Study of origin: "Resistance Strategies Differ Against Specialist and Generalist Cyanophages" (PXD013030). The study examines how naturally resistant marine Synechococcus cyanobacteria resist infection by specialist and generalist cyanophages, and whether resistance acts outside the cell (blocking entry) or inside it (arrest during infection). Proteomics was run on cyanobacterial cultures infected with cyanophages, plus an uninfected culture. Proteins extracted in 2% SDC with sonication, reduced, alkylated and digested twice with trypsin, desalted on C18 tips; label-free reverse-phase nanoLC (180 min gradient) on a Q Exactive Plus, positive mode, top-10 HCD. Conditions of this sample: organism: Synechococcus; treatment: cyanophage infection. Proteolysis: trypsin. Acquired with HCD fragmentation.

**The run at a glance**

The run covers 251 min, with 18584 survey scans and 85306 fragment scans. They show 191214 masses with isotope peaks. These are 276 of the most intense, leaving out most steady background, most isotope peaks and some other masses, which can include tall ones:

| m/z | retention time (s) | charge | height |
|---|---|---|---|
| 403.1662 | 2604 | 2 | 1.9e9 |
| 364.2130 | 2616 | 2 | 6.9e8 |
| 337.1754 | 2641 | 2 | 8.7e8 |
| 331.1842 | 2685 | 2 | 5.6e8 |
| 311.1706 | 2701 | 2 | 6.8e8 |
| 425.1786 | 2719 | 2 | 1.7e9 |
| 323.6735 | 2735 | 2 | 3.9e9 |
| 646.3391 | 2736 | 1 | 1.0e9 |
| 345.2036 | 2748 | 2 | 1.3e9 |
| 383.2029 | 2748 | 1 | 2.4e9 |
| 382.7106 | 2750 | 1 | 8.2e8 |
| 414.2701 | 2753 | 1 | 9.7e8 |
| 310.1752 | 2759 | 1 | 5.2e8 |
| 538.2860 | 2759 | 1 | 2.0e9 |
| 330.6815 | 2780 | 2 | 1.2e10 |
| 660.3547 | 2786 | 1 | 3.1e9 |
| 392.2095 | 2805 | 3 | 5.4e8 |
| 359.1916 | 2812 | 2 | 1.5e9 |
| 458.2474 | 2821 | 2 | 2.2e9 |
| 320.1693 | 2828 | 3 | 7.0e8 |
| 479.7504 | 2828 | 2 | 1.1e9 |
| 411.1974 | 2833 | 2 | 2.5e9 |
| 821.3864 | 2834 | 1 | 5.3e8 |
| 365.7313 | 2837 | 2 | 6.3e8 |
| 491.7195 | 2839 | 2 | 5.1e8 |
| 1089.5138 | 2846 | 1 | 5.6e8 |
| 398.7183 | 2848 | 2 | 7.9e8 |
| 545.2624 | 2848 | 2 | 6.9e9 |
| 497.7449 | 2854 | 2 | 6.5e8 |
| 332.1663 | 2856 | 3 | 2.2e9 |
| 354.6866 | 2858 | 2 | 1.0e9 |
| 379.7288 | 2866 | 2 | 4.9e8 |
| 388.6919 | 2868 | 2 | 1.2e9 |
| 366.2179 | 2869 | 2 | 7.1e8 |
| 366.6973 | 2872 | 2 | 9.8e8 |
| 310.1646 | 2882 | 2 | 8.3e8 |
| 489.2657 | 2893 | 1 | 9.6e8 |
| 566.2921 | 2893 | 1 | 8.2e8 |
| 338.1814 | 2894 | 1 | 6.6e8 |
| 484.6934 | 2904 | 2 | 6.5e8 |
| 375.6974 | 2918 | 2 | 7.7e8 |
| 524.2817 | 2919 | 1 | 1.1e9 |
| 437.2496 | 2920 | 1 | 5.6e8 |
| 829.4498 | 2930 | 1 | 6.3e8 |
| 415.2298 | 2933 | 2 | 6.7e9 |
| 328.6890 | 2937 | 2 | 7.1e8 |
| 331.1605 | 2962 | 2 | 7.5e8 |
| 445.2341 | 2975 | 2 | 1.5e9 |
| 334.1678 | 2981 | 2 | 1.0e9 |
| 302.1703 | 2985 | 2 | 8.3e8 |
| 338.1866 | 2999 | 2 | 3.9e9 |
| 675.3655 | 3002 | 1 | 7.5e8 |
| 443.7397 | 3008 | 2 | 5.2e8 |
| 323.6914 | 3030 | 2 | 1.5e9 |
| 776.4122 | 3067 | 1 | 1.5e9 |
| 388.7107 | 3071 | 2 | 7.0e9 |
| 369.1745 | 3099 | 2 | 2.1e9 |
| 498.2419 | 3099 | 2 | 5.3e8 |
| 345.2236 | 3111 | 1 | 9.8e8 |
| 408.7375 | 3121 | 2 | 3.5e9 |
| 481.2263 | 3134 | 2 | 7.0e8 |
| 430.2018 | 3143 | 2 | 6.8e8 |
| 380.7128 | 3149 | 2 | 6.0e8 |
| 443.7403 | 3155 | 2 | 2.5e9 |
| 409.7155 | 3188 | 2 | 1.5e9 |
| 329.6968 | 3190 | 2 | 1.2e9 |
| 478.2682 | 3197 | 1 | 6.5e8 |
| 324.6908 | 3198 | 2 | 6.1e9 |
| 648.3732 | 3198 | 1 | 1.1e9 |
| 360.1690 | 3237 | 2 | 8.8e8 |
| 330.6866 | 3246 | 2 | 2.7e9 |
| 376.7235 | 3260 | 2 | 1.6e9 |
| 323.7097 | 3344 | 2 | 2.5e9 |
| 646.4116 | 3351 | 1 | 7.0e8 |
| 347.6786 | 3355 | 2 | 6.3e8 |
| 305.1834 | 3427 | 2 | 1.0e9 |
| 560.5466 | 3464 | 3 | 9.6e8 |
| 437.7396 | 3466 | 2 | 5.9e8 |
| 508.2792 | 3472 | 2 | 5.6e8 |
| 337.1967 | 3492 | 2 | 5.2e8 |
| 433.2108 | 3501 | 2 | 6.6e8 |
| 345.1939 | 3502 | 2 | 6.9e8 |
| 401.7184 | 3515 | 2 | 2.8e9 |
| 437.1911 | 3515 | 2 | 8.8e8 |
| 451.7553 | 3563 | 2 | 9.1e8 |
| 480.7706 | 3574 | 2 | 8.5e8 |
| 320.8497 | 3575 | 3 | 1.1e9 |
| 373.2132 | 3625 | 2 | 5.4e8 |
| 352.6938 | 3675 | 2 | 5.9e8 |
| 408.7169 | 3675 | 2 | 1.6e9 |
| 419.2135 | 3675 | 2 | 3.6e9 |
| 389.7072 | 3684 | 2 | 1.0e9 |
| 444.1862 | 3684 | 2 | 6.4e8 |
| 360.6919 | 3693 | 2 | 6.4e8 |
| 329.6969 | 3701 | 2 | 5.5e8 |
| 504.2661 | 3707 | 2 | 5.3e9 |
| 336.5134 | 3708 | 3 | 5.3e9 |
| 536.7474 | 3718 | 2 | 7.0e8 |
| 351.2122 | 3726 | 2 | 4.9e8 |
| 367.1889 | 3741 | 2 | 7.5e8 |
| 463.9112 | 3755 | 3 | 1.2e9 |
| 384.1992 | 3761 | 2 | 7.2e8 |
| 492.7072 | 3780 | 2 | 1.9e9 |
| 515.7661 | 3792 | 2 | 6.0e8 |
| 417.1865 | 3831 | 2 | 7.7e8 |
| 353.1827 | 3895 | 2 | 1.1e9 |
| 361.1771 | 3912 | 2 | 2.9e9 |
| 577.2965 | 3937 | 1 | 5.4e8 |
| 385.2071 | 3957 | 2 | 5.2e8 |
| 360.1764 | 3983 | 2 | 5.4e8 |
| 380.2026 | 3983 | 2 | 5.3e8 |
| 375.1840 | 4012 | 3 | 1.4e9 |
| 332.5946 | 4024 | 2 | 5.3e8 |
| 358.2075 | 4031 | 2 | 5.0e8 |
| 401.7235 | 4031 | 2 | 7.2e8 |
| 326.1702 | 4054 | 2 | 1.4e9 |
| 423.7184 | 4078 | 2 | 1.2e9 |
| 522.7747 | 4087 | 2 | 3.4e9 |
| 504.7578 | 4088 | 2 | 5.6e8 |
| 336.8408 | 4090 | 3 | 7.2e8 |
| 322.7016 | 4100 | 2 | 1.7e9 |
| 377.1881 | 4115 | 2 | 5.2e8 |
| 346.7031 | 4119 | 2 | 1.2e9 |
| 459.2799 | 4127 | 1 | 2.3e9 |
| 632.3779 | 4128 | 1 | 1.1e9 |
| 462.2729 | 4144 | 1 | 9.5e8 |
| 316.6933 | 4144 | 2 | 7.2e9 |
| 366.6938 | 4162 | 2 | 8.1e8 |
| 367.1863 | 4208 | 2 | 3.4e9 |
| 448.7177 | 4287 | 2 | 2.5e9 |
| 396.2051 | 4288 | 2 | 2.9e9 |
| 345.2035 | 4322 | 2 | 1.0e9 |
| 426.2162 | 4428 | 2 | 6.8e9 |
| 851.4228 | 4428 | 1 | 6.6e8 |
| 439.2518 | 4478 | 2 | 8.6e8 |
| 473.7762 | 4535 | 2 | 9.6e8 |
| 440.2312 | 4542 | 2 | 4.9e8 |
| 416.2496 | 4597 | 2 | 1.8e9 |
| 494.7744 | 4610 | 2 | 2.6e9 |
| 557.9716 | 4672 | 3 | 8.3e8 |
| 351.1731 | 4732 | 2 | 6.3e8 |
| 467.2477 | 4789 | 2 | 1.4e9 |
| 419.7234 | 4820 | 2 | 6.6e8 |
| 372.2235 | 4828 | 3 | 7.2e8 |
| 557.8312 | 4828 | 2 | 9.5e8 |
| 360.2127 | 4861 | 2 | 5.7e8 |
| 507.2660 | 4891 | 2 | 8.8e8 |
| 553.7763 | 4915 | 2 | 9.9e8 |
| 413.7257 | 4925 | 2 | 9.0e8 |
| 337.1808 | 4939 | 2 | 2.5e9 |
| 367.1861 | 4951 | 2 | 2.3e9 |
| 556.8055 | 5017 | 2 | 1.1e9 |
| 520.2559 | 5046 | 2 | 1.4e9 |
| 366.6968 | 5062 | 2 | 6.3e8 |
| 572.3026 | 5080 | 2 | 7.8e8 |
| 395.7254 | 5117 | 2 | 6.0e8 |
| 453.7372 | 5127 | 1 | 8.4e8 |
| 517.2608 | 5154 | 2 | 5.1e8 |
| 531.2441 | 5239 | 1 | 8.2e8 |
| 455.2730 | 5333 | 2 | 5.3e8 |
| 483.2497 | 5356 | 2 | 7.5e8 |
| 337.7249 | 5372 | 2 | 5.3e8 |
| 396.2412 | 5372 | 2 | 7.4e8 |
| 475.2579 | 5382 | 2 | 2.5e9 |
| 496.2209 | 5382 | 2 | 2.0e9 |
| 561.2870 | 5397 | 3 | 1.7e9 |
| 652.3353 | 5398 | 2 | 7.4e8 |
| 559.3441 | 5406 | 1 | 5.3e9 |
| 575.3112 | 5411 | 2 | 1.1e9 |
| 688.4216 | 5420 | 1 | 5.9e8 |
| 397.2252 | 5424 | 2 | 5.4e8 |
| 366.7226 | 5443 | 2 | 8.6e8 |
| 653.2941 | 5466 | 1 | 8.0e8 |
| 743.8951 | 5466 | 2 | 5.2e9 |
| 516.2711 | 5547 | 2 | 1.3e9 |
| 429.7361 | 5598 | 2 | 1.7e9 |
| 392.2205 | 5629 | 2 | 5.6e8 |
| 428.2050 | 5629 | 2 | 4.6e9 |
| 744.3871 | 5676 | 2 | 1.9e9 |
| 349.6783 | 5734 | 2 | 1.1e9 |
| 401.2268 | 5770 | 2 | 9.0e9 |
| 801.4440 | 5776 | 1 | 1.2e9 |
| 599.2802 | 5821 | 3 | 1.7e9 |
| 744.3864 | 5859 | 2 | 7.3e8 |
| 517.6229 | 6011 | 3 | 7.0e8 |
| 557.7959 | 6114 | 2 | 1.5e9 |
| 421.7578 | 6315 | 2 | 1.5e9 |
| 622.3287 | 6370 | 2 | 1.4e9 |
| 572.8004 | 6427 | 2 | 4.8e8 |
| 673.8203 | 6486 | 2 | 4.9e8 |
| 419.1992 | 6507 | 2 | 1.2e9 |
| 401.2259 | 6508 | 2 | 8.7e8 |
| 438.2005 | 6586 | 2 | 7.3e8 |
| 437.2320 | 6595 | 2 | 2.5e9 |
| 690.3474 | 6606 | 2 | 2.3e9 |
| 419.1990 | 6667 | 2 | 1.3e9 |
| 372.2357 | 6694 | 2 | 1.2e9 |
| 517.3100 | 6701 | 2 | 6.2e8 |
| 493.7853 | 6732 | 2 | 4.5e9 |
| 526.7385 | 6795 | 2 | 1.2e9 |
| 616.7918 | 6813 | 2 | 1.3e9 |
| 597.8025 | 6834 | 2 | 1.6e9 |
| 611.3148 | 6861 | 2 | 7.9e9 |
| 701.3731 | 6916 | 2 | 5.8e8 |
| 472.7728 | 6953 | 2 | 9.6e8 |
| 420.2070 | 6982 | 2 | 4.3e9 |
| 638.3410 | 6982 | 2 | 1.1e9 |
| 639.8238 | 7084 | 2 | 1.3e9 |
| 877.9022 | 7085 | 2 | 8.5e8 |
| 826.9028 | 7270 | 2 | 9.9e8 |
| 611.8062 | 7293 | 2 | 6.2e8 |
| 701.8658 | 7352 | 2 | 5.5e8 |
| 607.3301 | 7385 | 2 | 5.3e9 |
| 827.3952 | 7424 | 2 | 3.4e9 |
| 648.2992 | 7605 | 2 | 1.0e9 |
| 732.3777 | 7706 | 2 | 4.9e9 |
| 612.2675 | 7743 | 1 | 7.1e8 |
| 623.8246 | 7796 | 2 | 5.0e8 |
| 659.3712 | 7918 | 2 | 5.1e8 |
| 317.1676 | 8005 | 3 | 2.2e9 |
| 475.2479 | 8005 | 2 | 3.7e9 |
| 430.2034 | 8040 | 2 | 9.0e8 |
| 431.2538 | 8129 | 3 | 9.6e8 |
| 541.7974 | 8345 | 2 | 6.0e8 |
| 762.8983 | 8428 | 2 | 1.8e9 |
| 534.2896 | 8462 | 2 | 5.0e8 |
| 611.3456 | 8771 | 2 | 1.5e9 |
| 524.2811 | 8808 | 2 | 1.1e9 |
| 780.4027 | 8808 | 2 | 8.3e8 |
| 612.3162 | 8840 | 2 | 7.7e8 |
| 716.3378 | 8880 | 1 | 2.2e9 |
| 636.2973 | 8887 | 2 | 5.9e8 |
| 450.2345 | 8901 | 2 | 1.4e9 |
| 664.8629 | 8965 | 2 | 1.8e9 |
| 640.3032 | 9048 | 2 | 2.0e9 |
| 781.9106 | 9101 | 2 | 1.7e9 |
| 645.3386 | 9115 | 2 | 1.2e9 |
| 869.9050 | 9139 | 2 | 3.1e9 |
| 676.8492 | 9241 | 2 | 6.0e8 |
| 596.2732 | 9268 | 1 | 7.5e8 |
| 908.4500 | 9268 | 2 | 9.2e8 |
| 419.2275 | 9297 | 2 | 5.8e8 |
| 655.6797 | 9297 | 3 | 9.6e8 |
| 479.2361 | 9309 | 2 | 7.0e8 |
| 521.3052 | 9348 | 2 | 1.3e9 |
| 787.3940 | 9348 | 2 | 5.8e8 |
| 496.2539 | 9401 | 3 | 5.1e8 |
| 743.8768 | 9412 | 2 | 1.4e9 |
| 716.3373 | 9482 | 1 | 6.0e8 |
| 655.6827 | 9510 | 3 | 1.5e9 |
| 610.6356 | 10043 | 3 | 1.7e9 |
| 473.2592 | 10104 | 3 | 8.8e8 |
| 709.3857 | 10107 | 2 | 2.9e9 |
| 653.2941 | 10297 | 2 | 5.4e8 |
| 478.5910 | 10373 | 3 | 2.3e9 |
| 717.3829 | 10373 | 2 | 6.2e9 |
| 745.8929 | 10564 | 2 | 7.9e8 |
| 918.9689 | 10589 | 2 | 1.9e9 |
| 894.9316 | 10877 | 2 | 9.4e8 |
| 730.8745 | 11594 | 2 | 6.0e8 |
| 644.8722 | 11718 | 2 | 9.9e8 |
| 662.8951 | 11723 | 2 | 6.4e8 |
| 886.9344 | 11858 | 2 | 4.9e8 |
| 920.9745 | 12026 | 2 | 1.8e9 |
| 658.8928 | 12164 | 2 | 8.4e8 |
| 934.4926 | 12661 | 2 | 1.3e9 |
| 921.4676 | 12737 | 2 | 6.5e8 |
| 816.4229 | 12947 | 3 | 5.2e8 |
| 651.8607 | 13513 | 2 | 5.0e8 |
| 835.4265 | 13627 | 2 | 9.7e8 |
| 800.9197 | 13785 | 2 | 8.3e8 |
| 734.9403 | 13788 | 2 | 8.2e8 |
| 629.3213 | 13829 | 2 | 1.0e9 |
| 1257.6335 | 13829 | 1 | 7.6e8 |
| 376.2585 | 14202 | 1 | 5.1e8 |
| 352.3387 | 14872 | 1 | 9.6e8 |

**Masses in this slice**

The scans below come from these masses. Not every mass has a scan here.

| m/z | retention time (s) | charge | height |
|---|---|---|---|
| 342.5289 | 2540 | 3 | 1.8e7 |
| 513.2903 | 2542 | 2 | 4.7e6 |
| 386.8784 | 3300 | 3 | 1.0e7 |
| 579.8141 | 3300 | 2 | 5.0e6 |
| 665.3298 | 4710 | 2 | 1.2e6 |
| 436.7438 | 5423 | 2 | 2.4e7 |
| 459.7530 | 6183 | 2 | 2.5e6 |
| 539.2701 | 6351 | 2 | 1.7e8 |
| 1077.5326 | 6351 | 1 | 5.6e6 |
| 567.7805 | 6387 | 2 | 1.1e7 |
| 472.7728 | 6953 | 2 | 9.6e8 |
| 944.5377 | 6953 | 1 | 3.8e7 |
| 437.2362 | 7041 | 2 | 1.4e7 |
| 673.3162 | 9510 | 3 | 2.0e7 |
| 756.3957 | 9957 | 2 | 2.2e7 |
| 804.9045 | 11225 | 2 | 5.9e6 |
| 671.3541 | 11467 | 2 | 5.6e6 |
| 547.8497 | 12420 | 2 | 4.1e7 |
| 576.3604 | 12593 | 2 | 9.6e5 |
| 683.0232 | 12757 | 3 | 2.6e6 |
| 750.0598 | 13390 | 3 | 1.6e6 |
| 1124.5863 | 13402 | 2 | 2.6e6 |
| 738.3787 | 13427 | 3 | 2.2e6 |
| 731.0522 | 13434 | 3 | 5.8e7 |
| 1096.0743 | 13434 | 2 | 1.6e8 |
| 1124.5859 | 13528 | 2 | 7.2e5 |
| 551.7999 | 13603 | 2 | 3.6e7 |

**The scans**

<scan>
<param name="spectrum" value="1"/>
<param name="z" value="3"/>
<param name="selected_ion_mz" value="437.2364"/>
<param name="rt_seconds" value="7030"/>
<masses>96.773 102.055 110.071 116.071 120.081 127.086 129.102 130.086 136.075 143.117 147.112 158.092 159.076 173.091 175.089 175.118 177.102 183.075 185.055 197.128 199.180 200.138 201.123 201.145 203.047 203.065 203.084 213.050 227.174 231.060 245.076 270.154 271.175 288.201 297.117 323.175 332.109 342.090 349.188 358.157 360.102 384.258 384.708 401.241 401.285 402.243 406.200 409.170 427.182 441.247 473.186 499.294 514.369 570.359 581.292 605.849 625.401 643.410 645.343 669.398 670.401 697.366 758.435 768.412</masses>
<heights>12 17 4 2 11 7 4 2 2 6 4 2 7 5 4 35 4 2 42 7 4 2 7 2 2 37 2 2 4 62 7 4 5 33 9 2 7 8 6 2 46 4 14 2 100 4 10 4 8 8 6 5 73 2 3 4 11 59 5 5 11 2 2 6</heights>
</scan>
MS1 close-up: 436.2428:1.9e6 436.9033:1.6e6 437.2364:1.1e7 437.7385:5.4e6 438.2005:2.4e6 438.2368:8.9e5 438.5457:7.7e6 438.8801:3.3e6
Peak labels: 175.118 y1 +R; 402.243 y4 +GIG; 270.154 y5(2+) +H; 697.366 y7 +GT; 349.188 y7(2+); 768.412 y8 +A; 384.708 y8(2+); 441.247 y9(2+) +L; 158.092 y1-17; 183.075 b2-18; 297.117 b3-18; 102.055 a1; 173.091 a2; 110.071 imm(H)
Top hit: EANLLAGTHGIGR with an M+1 precursor
Match confidence: 55%
Other possibilities: something else [45%]

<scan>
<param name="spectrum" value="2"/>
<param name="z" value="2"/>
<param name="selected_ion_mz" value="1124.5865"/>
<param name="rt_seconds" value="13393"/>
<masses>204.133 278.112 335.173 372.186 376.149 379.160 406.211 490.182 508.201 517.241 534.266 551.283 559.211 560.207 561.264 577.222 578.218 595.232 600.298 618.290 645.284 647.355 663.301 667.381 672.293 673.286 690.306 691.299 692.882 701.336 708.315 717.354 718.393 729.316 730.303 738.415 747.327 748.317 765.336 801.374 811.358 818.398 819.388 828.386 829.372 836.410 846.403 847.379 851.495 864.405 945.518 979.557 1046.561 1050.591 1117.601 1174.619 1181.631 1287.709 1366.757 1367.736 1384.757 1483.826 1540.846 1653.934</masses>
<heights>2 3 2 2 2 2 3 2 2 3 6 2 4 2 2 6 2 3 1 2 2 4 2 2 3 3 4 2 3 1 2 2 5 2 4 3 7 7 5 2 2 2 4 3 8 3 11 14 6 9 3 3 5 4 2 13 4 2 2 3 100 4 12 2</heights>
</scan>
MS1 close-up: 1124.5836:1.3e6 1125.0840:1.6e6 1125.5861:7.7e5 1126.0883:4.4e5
Peak labels: 204.133 y1 +K[Carbamidomethyl]; 335.173 y2 +M; 406.211 y3 +A; 534.266 y4 +Q; 647.355 y5 +I; 718.393 y6 +A; 945.518 y8 +VQ; 1046.561 y9 +T; 1117.601 y10 +A; 1174.619 y11 +G; 1287.709 y12 +I; 1384.757 y13 +P; 692.882 y13(2+); 1483.826 y14 +V; 1540.846 y15 +G; 1653.934 y16 +L; 508.201 b4; 595.232 b5 +S; 708.315 b6 +L; 765.336 b7 +G; 864.405 b8 +V; 517.241 y4-17; 1366.757 y13-18; 1367.736 y13-17; 376.149 b3-18; 577.222 b5-18; 690.306 b6-18; 747.327 b7-18; 748.317 b7-17; 846.403 b8-18; 847.379 b8-17; 836.410 a8; 278.112 int. YN; 372.186 int. NSLG; 379.160 int. TYN
Top hit: ETYNSLGVPIGATVQAIQAMK[Carbamidomethyl]
Match confidence: 60%
Other possibilities: ETYNSLGVPIGATVQAIQAM[Carbamidomethyl]K [15%]; something else [25%]
The doubt is over which residue is modified.

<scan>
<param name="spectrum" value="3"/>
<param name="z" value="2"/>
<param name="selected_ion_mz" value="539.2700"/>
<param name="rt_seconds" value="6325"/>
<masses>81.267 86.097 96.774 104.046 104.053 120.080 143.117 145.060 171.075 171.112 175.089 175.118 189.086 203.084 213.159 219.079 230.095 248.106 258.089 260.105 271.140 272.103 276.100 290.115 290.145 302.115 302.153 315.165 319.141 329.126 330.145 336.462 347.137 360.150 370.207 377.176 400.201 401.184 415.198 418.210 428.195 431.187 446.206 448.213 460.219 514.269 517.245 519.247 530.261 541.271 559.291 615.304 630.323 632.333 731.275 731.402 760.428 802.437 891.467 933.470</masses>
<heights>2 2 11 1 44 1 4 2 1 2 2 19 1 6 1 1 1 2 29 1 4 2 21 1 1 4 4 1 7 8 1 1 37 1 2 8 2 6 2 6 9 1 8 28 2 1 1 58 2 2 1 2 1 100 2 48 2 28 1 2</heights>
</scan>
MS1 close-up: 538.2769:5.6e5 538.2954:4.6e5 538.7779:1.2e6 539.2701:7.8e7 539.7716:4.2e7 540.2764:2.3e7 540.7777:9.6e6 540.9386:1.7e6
Peak labels: 175.118 y1 +R; 290.145 y2 +D; 377.176 y3 +S; 448.213 y4 +A; 519.247 y5 +A; 632.333 y6 +L; 731.402 y7 +V; 802.437 y8 +A; 933.470 y9 +M; 145.060 b2 +GS; 276.100 b3 +M; 347.137 b4 +A; 446.206 b5 +V; 559.291 b6 +L; 630.323 b7 +A; 360.150 y3-17; 431.187 y4-17; 615.304 y6-17; 258.089 b3-18; 329.126 b4-18; 428.195 b5-18; 248.106 a3; 319.141 a4; 418.210 a5; 530.261 parent-18(2+); 143.117 int. AV-28; 171.112 int. AV; 175.089 int. MA-28; 203.084 int. MA; 213.159 int. VL; 219.079 int. SM; 272.103 int. SMA-18; 290.115 int. SMA; 302.153 int. MAV; 86.097 imm(L/I); 104.053 imm(M)
Top hit: GSMAVLAASDR
Match confidence: 99%

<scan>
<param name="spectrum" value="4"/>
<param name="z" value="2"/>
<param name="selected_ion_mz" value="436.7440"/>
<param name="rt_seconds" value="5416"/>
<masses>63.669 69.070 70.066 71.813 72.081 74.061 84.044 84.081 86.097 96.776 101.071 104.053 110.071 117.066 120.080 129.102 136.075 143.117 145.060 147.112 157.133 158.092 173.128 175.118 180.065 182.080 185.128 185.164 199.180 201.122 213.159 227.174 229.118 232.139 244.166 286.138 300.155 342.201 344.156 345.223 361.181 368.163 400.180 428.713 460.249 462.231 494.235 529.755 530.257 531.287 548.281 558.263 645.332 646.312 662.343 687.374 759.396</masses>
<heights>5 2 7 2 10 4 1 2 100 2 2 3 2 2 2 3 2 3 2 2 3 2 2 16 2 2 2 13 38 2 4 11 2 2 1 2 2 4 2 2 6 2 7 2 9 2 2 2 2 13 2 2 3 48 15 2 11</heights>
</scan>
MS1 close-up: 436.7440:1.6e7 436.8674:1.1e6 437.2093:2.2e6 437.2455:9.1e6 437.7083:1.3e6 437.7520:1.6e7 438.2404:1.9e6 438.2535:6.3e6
Peak labels: 175.118 y1 +R; 361.181 y3 +AD; 460.249 y4 +V; 531.287 y5 +A; 646.312 y6 +D; 759.396 y7 +L; 227.174 b2 +IL; 342.201 b3 +D; 158.092 y1-17; 344.156 y3-17; 199.180 a2; 201.122 int. LD-28; 229.118 int. LD; 286.138 int. DAV; 300.155 int. LDA; 72.081 imm(V); 86.097 imm(L/I)
Top hit: ILDAVADR
Match confidence: 99%

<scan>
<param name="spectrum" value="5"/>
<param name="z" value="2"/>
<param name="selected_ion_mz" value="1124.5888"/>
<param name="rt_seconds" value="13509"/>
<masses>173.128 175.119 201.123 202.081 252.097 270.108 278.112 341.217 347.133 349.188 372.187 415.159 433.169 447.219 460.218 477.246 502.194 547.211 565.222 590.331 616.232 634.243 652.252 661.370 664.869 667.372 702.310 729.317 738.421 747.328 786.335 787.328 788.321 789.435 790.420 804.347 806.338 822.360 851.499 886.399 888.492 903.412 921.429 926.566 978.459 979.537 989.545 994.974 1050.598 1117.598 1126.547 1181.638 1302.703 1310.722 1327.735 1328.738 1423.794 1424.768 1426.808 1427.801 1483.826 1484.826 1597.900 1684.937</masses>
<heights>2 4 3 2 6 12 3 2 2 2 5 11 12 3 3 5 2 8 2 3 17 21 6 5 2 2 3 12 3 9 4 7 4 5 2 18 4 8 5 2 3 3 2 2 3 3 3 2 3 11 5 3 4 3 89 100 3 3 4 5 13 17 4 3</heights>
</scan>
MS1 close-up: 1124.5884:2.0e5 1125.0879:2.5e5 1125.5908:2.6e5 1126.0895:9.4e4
Peak labels: 349.188 y3 +AMK; 477.246 y4 +Q; 590.331 y5 +I; 661.370 y6 +A; 789.435 y7 +Q; 888.492 y8 +V; 989.545 y9 +T; 1117.598 y11 +GA; 1327.735 y13 +PI; 1426.808 y14 +V; 1483.826 y15 +G; 565.222 b4; 652.252 b5 +S; 822.360 b7 +LG; 921.429 b8 +V; 460.218 y4-17; 1310.722 y13-17; 270.108 b2-18; 433.169 b3-18; 547.211 b4-18; 634.243 b5-18; 747.328 b6-18; 804.347 b7-18; 903.412 b8-18; 173.128 int. SL-28; 201.123 int. SL; 202.081 int. NS; 278.112 int. YN; 372.187 int. NSLG; 1328.738 y13 iso1; 1427.801 y14 iso1; 1484.826 y15 iso1
Top hit: [Carbamidomethyl]-ETYNSLGVPIGATVQAIQAMK
Match confidence: 60%
Other possibilities: E[Carbamidomethyl]TYNSLGVPIGATVQAIQAMK [10%]; something else [30%]
The doubt is over which residue is modified.

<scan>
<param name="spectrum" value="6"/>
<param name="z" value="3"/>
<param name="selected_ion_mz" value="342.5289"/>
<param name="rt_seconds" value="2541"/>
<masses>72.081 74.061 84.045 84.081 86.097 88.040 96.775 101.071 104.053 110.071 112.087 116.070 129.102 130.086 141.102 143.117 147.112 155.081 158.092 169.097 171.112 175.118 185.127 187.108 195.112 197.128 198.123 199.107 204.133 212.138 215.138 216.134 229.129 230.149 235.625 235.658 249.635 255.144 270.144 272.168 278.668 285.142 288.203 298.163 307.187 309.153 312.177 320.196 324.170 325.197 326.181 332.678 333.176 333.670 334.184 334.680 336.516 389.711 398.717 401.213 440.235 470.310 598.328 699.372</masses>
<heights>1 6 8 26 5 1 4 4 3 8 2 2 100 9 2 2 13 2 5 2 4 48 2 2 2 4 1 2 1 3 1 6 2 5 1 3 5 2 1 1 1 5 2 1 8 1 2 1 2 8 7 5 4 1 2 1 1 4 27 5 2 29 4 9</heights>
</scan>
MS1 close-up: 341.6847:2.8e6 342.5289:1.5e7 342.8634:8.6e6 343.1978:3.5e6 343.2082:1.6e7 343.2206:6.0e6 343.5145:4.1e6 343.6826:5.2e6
Peak labels: 147.112 y1 +K; 74.061 y1(2+); 598.328 y5; 699.372 y6 +T; 398.717 y7(2+) +P; 230.149 b2 +TK; 440.235 b8(2+); 129.102 y1-18; 130.086 y1-17; 389.711 y7-18(2+); 212.138 b2-18; 270.144 b5-17(2+); 72.081 imm(V); 84.045 imm(Q-17); 84.081 imm(K-17); 101.071 imm(Q); 110.071 imm(H)
Top hit: TKPTQHSVK
Match confidence: 98%

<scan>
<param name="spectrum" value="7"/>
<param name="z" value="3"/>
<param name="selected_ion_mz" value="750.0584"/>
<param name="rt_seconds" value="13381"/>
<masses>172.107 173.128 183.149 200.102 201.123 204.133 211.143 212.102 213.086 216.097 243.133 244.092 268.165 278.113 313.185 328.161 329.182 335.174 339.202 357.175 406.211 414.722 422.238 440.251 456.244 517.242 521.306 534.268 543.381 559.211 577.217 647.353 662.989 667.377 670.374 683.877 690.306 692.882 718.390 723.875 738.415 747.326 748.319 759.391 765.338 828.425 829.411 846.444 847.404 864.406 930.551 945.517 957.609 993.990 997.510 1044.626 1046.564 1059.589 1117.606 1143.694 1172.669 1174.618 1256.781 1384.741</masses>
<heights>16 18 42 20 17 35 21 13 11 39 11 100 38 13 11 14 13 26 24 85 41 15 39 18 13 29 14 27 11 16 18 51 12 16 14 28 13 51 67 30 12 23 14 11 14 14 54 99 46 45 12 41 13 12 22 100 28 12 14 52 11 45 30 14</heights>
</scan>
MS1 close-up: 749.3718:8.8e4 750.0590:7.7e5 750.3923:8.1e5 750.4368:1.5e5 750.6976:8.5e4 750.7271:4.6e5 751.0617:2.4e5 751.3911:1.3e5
Peak labels: 204.133 y1 +K[Carbamidomethyl]; 335.174 y2 +M; 406.211 y3 +A; 534.268 y4 +Q; 647.353 y5 +I; 718.390 y6 +A; 846.444 y7 +Q; 945.517 y8 +V; 1046.564 y9 +T; 1117.606 y10 +A; 1174.618 y11 +G; 692.882 y13(2+) +PI; 765.338 b7; 864.406 b8 +V; 517.242 y4-17; 683.877 y13-18(2+); 213.086 b2-18; 577.217 b5-18; 690.306 b6-18; 747.326 b7-18; 748.319 b7-17; 172.107 int. QA-28; 173.128 int. SL-28; 183.149 int. PI-28; 200.102 int. QA; 201.123 int. SL; 211.143 int. PI; 268.165 int. PIG; 278.113 int. YN; 313.185 int. QAI; 329.182 int. TVQ; 339.202 int. PIGA; 440.251 int. PIGAT
Top hit: ETYNSLGVPIGATVQAIQAMK[Carbamidomethyl]
Match confidence: 70%
Other possibilities: ETYNSLGVPIGATVQAIQAM[Carbamidomethyl]K [5%]; something else [25%]
The doubt is over which residue is modified.

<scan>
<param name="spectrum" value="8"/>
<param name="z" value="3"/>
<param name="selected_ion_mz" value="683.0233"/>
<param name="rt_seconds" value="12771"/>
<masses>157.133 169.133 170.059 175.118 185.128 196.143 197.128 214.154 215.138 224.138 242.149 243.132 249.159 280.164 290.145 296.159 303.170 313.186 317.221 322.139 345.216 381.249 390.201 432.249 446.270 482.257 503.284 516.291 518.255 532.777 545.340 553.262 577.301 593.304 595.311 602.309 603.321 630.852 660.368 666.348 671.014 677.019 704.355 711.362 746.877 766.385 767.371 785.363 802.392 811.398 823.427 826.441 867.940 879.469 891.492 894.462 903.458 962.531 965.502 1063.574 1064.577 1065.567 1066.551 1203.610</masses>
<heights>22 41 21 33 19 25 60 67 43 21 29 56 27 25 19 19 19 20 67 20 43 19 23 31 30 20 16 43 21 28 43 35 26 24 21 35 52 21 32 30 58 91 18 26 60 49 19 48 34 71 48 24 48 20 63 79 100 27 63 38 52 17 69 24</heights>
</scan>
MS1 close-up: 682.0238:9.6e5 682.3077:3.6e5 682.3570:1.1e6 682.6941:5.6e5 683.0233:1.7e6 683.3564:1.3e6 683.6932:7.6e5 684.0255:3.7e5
Peak labels: 175.118 y1 +R; 446.270 y4 +AIS; 545.340 y5 +V; 660.368 y6 +D; 823.427 y7 +Y; 894.462 y8 +A; 965.502 y9 +A; 1066.551 y10 +T; 1203.610 y11 +H; 602.309 y11(2+); 711.362 y13(2+) +FA; 746.877 y14(2+) +A; 811.398 y15(2+) +E; 867.940 y16(2+) +L; 903.458 y17(2+) +A; 242.149 b2 +QL; 313.186 b3 +A; 577.301 b11(2+); 593.304 y11-18(2+); 802.392 y15-18(2+); 224.138 b2-18; 296.159 b3-17; 826.441 b8-18; 482.257 b9-18(2+); 532.777 b10-18(2+); 214.154 a2; 677.019 parent-18(3+); 157.133 int. LA-28; 185.128 int. LA; 215.138 int. LE-28; 243.132 int. LE
Top hit: QLALEAFAHTAAYDVAISR
Match confidence: 99%

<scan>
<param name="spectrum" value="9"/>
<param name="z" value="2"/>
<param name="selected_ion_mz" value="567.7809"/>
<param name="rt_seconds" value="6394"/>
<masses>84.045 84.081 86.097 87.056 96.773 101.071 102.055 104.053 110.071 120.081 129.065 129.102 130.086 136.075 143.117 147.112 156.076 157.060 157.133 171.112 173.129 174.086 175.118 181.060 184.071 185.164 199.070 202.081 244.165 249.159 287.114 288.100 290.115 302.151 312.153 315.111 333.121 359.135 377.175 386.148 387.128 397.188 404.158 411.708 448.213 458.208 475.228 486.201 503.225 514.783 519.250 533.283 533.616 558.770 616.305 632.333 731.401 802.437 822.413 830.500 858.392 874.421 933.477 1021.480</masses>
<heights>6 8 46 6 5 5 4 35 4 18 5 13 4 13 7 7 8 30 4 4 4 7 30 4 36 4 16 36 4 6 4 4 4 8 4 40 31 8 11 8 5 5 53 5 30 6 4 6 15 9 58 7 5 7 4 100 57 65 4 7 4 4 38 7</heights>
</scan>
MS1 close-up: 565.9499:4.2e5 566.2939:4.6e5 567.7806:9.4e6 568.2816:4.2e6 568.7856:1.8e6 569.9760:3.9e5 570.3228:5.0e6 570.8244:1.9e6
Relative to scan 3, the neutral mass is about 57.02 Da heavier. Recurring here: that scan's y1, y3, y4, y5, y6, y7, y8 and y9. Moved by the same mass: scan 3's b2 to 202.081, b3 to 333.121, b4 to 404.158, b5 to 503.225, b6 to 616.305.
Peak labels: 175.118 y1 +R; 377.175 y3 +SD; 448.213 y4 +A; 519.250 y5 +A; 632.333 y6 +L; 731.401 y7 +V; 802.437 y8 +A; 933.477 y9 +M; 202.081 b2 +[Carbamidomethyl]-GS; 333.121 b3 +M; 404.158 b4 +A; 503.225 b5 +V; 616.305 b6 +L; 184.071 b2-18; 315.111 b3-18; 386.148 b4-18; 87.056 a1; 174.086 a2; 475.228 a5; 558.770 parent-18(2+); 143.117 int. AV-28; 171.112 int. AV; 290.115 int. SMA; 302.151 int. MAV; 86.097 imm(L/I); 104.053 imm(M)
Top hit: [Carbamidomethyl]-GSMAVLAASDR
Match confidence: 65%
Other possibilities: something else [35%]

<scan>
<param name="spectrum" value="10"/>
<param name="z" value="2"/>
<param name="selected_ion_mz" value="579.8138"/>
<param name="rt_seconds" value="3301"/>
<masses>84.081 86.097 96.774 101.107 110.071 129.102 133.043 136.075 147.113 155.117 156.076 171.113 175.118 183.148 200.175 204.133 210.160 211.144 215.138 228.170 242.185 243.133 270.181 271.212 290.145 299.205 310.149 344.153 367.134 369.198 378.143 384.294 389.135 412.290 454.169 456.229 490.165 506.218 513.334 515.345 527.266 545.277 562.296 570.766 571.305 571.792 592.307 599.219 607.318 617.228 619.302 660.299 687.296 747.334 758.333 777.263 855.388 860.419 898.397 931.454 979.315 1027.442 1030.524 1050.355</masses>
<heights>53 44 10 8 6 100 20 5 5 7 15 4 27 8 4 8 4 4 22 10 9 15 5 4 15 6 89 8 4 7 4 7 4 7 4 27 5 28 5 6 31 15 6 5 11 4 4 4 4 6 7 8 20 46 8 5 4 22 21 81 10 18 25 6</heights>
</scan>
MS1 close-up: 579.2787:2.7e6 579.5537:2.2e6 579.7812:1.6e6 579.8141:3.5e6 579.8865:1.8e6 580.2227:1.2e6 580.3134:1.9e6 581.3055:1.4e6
Peak labels: 175.118 y1 +R; 545.277 y5; 660.299 y6 +D; 747.334 y7 +S; 860.419 y8 +I; 931.454 y9 +A; 1030.524 y10 +V; 228.170 b2 +KV; 299.205 b3 +A; 412.290 b4 +I; 210.160 b2-18; 211.144 b2-17; 101.107 a1; 200.175 a2; 271.212 a3; 384.294 a4; 571.305 parent-17(2+); 84.081 imm(K-17); 86.097 imm(L/I)
Top hit: KVAISDNAQGR
Match confidence: 99%

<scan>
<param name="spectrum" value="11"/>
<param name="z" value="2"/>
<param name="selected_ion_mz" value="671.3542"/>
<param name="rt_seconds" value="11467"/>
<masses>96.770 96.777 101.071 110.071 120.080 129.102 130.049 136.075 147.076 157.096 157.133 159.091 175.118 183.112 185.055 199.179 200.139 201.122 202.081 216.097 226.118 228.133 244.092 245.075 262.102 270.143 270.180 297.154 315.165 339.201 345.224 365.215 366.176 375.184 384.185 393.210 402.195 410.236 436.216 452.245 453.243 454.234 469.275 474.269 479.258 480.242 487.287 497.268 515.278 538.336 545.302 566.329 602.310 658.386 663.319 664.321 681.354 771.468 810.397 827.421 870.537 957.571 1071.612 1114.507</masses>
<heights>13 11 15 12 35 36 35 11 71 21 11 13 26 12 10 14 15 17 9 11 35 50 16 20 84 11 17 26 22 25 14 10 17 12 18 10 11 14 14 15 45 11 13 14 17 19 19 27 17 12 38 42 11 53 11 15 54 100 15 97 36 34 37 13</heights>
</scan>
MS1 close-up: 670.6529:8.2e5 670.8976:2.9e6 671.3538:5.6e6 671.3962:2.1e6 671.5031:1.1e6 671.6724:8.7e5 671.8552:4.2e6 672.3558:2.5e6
Peak labels: 147.076 y1 +Q; 262.102 y2 +D; 375.184 y3 +I; 602.310 y5 +LN; 827.421 y7 +PQ; 228.133 b3 +GGL; 315.165 b4 +S; 402.195 b5 +S; 515.278 b6 +L; 130.049 y1-17; 244.092 y2-18; 245.075 y2-17; 810.397 y7-17; 297.154 b4-18; 384.185 b5-18; 497.268 b6-18; 200.139 a3; 487.287 a6; 339.201 int. LPQ; 453.243 int. PQLN; 469.275 int. QLNI; 566.329 int. PQLNI; 681.354 int. PQLNID; 101.071 imm(Q)
Top hit: GGLSSLPQLNIDQ
Match confidence: 99%

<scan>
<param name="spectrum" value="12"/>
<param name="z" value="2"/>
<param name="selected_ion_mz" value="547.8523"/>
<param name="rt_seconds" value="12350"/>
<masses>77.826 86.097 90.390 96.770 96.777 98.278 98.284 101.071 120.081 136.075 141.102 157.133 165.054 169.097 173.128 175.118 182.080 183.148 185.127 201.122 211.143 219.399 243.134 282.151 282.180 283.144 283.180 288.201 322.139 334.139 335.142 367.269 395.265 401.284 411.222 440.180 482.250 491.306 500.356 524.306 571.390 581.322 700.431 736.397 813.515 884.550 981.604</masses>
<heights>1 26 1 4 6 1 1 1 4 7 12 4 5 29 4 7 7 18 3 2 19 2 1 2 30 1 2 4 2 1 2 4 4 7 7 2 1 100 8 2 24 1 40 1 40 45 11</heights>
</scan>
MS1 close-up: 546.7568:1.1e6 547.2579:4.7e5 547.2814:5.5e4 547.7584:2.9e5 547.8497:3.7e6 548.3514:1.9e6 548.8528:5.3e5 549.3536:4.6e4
Peak labels: 175.118 y1 +R; 288.201 y2 +L; 401.284 y3 +L; 500.356 y4 +V; 571.390 y5 +A; 700.431 y6 +E; 813.515 y7 +L; 884.550 y8 +A; 981.604 y9 +P; 491.306 y9(2+); 211.143 b2 +LP; 282.180 b3 +A; 395.265 b4 +L; 524.306 b5 +E; 183.148 a2; 367.269 a4; 141.102 int. PA-28; 157.133 int. AL-28; 169.097 int. PA; 185.127 int. AL; 243.134 int. LE; 411.222 int. PALE; 581.322 int. PALEAV; 86.097 imm(L/I)
Top hit: LPALEAVLLR
Match confidence: 90%

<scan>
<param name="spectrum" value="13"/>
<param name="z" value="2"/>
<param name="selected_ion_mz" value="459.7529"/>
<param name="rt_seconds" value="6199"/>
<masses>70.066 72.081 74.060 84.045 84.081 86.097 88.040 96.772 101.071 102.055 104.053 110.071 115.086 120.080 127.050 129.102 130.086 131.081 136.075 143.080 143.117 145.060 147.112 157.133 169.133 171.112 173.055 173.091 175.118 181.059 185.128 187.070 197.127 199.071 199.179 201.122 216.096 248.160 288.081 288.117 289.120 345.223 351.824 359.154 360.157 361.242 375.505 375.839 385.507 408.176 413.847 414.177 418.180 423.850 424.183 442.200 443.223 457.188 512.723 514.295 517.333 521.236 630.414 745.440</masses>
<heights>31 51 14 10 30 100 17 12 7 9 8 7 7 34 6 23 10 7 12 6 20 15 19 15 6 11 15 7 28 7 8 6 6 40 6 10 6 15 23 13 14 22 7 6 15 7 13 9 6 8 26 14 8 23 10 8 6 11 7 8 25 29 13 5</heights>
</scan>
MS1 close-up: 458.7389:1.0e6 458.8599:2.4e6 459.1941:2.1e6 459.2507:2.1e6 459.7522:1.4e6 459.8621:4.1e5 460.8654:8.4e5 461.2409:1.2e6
Peak labels: 147.112 y1 +K; 248.160 y2 +T; 361.242 y3 +I; 517.333 y5 +GV; 630.414 y6 +L; 745.440 y7 +D; 173.055 b2 +DG; 288.081 b3 +D; 129.102 y1-18; 130.086 y1-17; 88.040 a1; 145.060 a2; 72.081 imm(V); 74.060 imm(T); 84.081 imm(K-17); 86.097 imm(L/I)
Top hit: DGDLGVITK with an M+1 precursor
Match confidence: 99%

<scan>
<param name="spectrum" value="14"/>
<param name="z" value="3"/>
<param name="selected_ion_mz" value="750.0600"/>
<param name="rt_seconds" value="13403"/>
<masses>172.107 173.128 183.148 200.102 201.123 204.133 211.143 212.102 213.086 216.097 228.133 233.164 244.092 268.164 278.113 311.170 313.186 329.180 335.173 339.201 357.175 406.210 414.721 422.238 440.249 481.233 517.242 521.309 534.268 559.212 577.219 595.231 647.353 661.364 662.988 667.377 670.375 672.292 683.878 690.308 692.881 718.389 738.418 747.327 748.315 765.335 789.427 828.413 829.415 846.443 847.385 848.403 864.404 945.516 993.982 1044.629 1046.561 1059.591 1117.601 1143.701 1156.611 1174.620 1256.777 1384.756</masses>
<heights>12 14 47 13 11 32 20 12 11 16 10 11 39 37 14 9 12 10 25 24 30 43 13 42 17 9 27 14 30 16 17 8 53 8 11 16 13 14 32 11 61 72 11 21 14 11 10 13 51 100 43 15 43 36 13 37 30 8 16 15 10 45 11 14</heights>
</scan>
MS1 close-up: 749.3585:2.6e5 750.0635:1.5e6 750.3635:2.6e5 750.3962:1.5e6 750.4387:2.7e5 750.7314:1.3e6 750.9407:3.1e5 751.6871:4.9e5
Peak labels: 204.133 y1 +K[Carbamidomethyl]; 335.173 y2 +M; 406.210 y3 +A; 534.268 y4 +Q; 647.353 y5 +I; 718.389 y6 +A; 846.443 y7 +Q; 945.516 y8 +V; 1046.561 y9 +T; 1117.601 y10 +A; 1174.620 y11 +G; 1384.756 y13 +PI; 692.881 y13(2+); 595.231 b5; 765.335 b7 +LG; 864.404 b8 +V; 517.242 y4-17; 829.415 y7-17; 1156.611 y11-18; 683.878 y13-18(2+); 213.086 b2-18; 577.219 b5-18; 690.308 b6-18; 747.327 b7-18; 748.315 b7-17; 847.385 b8-17; 172.107 int. QA-28; 173.128 int. SL-28; 183.148 int. PI-28; 200.102 int. QA; 201.123 int. SL; 211.143 int. PI; 228.133 int. VQ; 268.164 int. PIG; 278.113 int. YN; 311.170 int. TVQ-18; 313.186 int. QAI; 329.180 int. TVQ; 339.201 int. PIGA; 440.249 int. PIGAT
Top hit: ETYNSLGVPIGATVQAIQAMK[Carbamidomethyl]
Match confidence: 70%
Other possibilities: ETYNSLGVPIGATVQAIQAM[Carbamidomethyl]K [5%]; something else [25%]
The doubt is over which residue is modified.

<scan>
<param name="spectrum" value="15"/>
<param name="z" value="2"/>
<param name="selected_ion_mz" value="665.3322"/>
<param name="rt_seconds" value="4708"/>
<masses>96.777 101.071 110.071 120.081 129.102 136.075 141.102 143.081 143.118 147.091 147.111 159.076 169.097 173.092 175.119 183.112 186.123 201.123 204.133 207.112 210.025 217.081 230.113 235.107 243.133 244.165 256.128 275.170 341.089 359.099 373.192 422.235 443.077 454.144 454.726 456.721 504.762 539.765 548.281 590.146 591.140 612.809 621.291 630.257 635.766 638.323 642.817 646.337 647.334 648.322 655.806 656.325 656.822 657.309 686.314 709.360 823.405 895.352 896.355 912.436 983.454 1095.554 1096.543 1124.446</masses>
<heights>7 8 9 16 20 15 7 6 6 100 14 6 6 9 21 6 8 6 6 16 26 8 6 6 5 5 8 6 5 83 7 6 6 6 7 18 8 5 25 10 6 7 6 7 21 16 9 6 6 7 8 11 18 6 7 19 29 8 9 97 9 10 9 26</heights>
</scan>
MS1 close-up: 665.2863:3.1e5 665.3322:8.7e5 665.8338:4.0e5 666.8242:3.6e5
Peak labels: 175.119 y1 +R; 638.323 y6; 709.360 y7 +A; 823.405 y8 +N; 504.762 y9(2+) +K[Carbamidomethyl]; 1095.554 y10 +S; 548.281 y10(2+); 235.107 b2 +SF; 621.291 b5 +SK[Carbamidomethyl]N; 539.765 y10-17(2+); 612.809 y11-18(2+); 207.112 a2; 656.325 parent-18(2+); 656.822 parent-17(2+); 120.081 imm(F)
Top hit: SFSK[Carbamidomethyl]NAGFTGTR
Match confidence: 90%

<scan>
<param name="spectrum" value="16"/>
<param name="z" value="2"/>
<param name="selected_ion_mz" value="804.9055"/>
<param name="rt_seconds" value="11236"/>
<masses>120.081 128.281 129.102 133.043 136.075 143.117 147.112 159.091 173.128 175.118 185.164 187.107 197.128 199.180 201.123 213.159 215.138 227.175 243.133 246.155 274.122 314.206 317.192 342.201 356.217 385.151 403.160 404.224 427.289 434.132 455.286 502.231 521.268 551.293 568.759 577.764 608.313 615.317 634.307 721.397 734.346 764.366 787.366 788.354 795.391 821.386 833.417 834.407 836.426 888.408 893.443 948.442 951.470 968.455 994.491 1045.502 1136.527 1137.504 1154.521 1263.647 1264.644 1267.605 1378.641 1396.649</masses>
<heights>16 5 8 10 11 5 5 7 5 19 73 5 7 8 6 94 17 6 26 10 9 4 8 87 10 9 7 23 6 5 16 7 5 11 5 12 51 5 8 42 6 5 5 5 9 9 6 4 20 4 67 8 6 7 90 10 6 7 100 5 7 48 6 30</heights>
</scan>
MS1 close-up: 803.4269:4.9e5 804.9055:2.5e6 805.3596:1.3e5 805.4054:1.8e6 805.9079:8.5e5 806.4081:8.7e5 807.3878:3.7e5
Peak labels: 175.118 y1 +R; 246.155 y2 +A; 317.192 y3 +A; 404.224 y4 +S; 551.293 y5 +F; 608.313 y6 +G; 721.397 y7 +L; 836.426 y8 +D; 893.443 y9 +G; 994.491 y10 +T; 1154.521 y11 +C[Carbamidomethyl]; 577.764 y11(2+); 1267.605 y12 +L; 634.307 y12(2+); 1396.649 y13 +E; 213.159 b2 +VL; 342.201 b3 +E; 455.286 b4 +L; 615.317 b5 +C[Carbamidomethyl]; 888.408 b8 +TGD; 1137.504 y11-17; 568.759 y11-18(2+); 1378.641 y13-18; 185.164 a2; 314.206 a3; 427.289 a4; 215.138 int. LE-28; 243.133 int. LE; 274.122 int. LC[Carbamidomethyl]; 356.217 int. LEL; 385.151 int. ELC[Carbamidomethyl]-18; 403.160 int. ELC[Carbamidomethyl]; 434.132 int. C[Carbamidomethyl]TGD; 120.081 imm(F); 133.043 imm(C(cam))
Top hit: VLELC[Carbamidomethyl]TGDLGFSAAR
Match confidence: 99%

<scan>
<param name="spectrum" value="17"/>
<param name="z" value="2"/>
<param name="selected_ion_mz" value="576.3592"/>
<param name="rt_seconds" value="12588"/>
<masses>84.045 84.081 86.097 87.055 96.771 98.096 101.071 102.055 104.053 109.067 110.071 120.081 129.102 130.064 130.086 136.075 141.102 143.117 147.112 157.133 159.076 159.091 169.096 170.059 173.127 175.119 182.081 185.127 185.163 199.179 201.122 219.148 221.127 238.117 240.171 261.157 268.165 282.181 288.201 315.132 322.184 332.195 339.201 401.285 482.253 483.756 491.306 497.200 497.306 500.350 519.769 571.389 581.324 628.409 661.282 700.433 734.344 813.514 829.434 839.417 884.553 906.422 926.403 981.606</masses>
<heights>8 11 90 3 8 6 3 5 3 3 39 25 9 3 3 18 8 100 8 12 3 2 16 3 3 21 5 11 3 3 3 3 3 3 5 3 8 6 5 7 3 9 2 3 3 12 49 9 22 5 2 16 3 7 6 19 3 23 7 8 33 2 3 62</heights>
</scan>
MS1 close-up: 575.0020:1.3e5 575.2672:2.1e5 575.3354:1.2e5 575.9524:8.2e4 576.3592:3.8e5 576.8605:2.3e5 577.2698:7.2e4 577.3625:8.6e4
Against scan 12, this peptide measures about 57.01 Da heavier. The peaks in common include that scan's y3, y4, y5, y6, y7, y8, y9 and y9(2+). Moved by the same mass: scan 12's b2 to 268.165, b3 to 339.201, b5 to 581.324.
Peak labels: 175.119 y1 +R; 288.201 y2 +L; 401.285 y3 +L; 500.350 y4 +V; 571.389 y5 +A; 700.433 y6 +E; 813.514 y7 +L; 884.553 y8 +A; 981.606 y9 +P; 491.306 y9(2+); 268.165 b2 +[Carbamidomethyl]-LP; 339.201 b3 +A; 581.324 b5 +LE; 143.117 a1; 240.171 a2; 141.102 int. PA-28; 157.133 int. AL-28; 169.096 int. PA; 185.127 int. AL; 282.181 int. PAL; 84.045 imm(E-18); 86.097 imm(L/I); 102.055 imm(E)
Top hit: [Carbamidomethyl]-LPALEAVLLR
Match confidence: 85%
Other possibilities: something else [15%]

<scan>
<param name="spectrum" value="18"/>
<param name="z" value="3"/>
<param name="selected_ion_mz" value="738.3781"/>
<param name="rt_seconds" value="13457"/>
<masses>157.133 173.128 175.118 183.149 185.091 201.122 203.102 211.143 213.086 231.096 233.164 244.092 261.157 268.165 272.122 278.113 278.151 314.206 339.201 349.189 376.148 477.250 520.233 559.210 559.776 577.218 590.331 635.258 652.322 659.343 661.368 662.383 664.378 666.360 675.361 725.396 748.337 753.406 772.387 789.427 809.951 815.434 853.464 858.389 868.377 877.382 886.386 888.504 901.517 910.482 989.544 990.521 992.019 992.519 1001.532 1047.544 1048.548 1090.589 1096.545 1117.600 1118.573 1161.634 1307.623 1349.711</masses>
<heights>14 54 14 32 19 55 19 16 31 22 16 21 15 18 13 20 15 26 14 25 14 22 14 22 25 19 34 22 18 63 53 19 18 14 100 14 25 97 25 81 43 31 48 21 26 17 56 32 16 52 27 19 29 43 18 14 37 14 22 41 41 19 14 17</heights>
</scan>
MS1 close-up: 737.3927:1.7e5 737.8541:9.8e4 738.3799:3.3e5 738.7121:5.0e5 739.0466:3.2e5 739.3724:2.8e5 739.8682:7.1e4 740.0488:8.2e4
Peak labels: none
Top hit: no peptide assigned

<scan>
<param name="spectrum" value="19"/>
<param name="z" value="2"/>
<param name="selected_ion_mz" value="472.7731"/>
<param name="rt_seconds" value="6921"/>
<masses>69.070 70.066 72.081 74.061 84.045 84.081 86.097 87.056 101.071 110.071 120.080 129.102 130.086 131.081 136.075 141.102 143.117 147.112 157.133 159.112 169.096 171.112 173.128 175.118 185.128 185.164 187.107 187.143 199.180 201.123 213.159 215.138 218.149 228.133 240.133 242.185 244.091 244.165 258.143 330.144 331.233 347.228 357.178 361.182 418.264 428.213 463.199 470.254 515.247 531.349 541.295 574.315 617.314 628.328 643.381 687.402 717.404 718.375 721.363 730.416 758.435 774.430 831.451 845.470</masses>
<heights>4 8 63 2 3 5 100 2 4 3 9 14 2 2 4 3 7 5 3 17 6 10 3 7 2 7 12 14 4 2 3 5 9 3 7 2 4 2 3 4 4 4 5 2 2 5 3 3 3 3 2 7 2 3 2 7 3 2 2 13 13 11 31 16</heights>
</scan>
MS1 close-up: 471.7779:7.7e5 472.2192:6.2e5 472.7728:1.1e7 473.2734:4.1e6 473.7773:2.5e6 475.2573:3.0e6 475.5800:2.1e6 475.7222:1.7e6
Peak labels: 147.112 y1 +K; 347.228 y3 +SL; 418.264 y4 +A; 531.349 y5 +L; 717.404 y7 +GE; 774.430 y8 +G; 831.451 y9 +G; 171.112 b2 +IG; 228.133 b3 +G; 129.102 y1-18; 130.086 y1-17; 242.185 y2-18; 143.117 a2; 244.091 int. GGE; 357.178 int. GGEL; 84.045 imm(E-18); 84.081 imm(K-17); 86.097 imm(L/I)
Top hit: IGGGELASLK
Match confidence: 99%

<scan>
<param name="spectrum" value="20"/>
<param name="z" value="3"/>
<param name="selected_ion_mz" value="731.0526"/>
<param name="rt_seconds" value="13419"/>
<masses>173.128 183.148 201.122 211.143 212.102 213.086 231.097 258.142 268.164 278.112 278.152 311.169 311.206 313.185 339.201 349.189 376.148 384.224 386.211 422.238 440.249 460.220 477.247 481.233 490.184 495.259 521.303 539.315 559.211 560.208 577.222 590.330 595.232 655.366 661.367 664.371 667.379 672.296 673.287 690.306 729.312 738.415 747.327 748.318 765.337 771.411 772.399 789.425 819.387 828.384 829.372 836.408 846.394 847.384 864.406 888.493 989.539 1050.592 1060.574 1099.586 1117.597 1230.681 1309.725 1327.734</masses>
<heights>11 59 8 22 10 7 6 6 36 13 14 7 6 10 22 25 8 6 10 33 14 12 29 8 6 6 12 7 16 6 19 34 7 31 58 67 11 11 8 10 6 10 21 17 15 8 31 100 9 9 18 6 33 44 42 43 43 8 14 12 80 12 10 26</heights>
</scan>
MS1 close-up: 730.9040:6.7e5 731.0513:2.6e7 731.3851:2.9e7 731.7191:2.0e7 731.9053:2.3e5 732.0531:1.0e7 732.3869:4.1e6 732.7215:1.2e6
Peak labels: 278.152 y2 +MK; 349.189 y3 +A; 477.247 y4 +Q; 590.330 y5 +I; 661.367 y6 +A; 789.425 y7 +Q; 888.493 y8 +V; 989.539 y9 +T; 1060.574 y10 +A; 1117.597 y11 +G; 1230.681 y12 +I; 1327.734 y13 +P; 664.371 y13(2+); 231.097 b2 +ET; 595.232 b5 +YNS; 765.337 b7 +LG; 864.406 b8 +V; 460.220 y4-17; 772.399 y7-17; 1099.586 y11-18; 1309.725 y13-18; 655.366 y13-18(2+); 213.086 b2-18; 376.148 b3-18; 577.222 b5-18; 690.306 b6-18; 747.327 b7-18; 748.318 b7-17; 846.394 b8-18; 847.384 b8-17; 836.408 a8; 173.128 int. SL-28; 183.148 int. PI-28; 201.122 int. SL; 211.143 int. PI; 258.142 int. SLG; 268.164 int. PIG; 278.112 int. YN; 313.185 int. QAI; 339.201 int. PIGA; 384.224 int. AIQA; 440.249 int. PIGAT; 539.315 int. PIGATV
Top hit: ETYNSLGVPIGATVQAIQAMK
Match confidence: 99%

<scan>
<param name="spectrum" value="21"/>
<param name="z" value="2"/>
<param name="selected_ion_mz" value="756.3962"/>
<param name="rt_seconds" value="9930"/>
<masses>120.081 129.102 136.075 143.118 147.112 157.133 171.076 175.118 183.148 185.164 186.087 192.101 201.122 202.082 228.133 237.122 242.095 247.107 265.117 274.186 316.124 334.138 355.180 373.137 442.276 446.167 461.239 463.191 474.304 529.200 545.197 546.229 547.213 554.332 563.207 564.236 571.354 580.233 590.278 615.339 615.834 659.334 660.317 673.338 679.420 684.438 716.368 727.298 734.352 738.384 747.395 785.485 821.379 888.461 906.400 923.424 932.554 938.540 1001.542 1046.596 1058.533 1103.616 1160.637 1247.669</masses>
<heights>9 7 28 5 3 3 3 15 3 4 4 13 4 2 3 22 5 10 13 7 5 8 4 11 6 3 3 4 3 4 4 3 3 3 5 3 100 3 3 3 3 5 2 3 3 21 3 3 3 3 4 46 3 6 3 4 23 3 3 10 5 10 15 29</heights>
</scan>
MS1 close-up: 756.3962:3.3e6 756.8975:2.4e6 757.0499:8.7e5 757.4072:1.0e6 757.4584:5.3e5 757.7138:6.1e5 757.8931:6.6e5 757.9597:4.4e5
Peak labels: 175.118 y1 +R; 274.186 y2 +V; 474.304 y4 +TV; 571.354 y5 +P; 684.438 y6 +I; 785.485 y7 +T; 932.554 y8 +F; 1046.596 y9 +N; 1103.616 y10 +G; 1160.637 y11 +G; 1247.669 y12 +S; 265.117 b2 +YT; 580.233 b6; 727.298 b7 +F; 554.332 y5-17; 615.339 y12-18(2+); 247.107 b2-18; 334.138 b3-18; 563.207 b6-17; 923.424 b9-18; 237.122 a2; 747.395 parent-18(2+); 201.122 int. TV; 202.082 int. SGG; 316.124 int. SGGN; 120.081 imm(F); 136.075 imm(Y)
Top hit: YTSGGNFTIPTVVR
Match confidence: 99%

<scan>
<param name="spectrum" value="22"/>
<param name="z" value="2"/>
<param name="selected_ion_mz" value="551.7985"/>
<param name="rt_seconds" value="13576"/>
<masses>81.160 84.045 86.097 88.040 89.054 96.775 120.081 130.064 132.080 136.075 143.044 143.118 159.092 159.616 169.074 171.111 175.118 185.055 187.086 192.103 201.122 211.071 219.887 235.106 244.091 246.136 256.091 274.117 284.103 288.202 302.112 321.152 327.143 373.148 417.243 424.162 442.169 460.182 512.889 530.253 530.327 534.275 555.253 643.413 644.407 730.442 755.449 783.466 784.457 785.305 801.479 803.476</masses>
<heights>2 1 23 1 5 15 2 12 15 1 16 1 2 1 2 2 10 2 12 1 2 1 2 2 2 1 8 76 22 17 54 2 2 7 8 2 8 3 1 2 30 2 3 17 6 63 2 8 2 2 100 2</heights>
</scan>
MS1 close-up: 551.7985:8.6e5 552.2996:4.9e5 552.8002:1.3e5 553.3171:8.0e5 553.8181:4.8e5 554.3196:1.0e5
Peak labels: 175.118 y1 +R; 288.202 y2 +L; 530.327 y4 +EL; 643.413 y5 +L; 730.442 y6 +S; 801.479 y7 +A; 302.112 b2 +WD; 373.148 b3 +A; 460.182 b4 +S; 783.466 y7-18; 784.457 y7-17; 284.103 b2-18; 442.169 b4-18; 555.253 b5-18; 274.117 a2; 201.122 int. SL; 84.045 imm(E-18); 86.097 imm(L/I); 88.040 imm(D); 159.092 imm(W)
Top hit: WDASLELLR
Match confidence: 95%

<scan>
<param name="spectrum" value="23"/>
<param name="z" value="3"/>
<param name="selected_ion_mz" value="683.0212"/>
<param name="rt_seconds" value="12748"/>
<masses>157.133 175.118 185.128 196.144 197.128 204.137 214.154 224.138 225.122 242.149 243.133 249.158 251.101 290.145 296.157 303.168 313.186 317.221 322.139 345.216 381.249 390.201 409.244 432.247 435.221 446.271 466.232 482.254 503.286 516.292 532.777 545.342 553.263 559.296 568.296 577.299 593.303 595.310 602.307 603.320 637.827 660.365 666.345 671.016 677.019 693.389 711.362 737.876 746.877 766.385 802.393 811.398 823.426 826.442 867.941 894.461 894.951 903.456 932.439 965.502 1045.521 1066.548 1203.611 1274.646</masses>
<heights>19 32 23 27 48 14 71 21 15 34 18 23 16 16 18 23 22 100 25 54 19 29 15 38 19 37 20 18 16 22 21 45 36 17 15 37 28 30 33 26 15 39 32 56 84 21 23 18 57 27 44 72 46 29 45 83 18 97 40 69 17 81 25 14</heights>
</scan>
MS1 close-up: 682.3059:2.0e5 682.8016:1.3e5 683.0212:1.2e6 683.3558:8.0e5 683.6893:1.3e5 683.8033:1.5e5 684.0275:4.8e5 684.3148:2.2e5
Same precursor as scan 8 and at about the same time. The peaks in common include that scan's y10, y11, y11(2+), y13(2+), y14(2+), y15(2+), y16(2+) and y17(2+).
Peak labels: 175.118 y1 +R; 446.271 y4 +AIS; 545.342 y5 +V; 660.365 y6 +D; 823.426 y7 +Y; 894.461 y8 +A; 965.502 y9 +A; 1066.548 y10 +T; 1203.611 y11 +H; 602.307 y11(2+); 1274.646 y12 +A; 637.827 y12(2+); 711.362 y13(2+) +F; 746.877 y14(2+) +A; 811.398 y15(2+) +E; 867.941 y16(2+) +L; 903.456 y17(2+) +A; 242.149 b2 +QL; 313.186 b3 +A; 577.299 b11(2+); 593.303 y11-18(2+); 737.876 y14-18(2+); 802.393 y15-18(2+); 894.951 y17-17(2+); 224.138 b2-18; 225.122 b2-17; 296.157 b3-17; 409.244 b4-17; 826.442 b8-18; 482.254 b9-18(2+); 532.777 b10-18(2+); 568.296 b11-18(2+); 214.154 a2; 677.019 parent-18(3+); 157.133 int. LA-28; 185.128 int. LA; 243.133 int. LE
Top hit: QLALEAFAHTAAYDVAISR
Match confidence: 99%

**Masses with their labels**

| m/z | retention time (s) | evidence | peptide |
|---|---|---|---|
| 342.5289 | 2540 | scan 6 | TKPTQHSVK |
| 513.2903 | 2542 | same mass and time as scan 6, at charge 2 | TKPTQHSVK |
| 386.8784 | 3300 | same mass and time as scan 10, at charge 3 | KVAISDNAQGR |
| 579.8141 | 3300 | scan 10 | KVAISDNAQGR |
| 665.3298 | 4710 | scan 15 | SFSK[Carbamidomethyl]NAGFTGTR |
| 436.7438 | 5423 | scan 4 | ILDAVADR |
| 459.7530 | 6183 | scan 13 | DGDLGVITK with an M+1 precursor |
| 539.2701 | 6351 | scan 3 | GSMAVLAASDR |
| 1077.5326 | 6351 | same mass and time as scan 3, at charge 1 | GSMAVLAASDR |
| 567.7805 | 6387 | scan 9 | [Carbamidomethyl]-GSMAVLAASDR (uncertain) |
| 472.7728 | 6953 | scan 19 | IGGGELASLK |
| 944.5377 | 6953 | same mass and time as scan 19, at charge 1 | IGGGELASLK |
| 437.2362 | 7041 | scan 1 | EANLLAGTHGIGR with an M+1 precursor (uncertain) |
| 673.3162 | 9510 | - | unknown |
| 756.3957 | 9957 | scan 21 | YTSGGNFTIPTVVR |
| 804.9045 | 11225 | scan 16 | VLELC[Carbamidomethyl]TGDLGFSAAR |
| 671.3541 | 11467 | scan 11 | GGLSSLPQLNIDQ |
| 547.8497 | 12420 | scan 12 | LPALEAVLLR |
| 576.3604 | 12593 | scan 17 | [Carbamidomethyl]-LPALEAVLLR |
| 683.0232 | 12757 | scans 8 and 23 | QLALEAFAHTAAYDVAISR |
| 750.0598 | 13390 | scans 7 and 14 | ETYNSLGVPIGATVQAIQAMK[Carbamidomethyl] (uncertain) |
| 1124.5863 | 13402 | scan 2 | ETYNSLGVPIGATVQAIQAMK[Carbamidomethyl] (uncertain) |
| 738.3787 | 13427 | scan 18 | unknown |
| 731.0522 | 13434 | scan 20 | ETYNSLGVPIGATVQAIQAMK |
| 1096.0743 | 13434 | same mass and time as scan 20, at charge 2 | ETYNSLGVPIGATVQAIQAMK |
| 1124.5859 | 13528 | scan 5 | [Carbamidomethyl]-ETYNSLGVPIGATVQAIQAMK (uncertain) |
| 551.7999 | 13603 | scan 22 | WDASLELLR |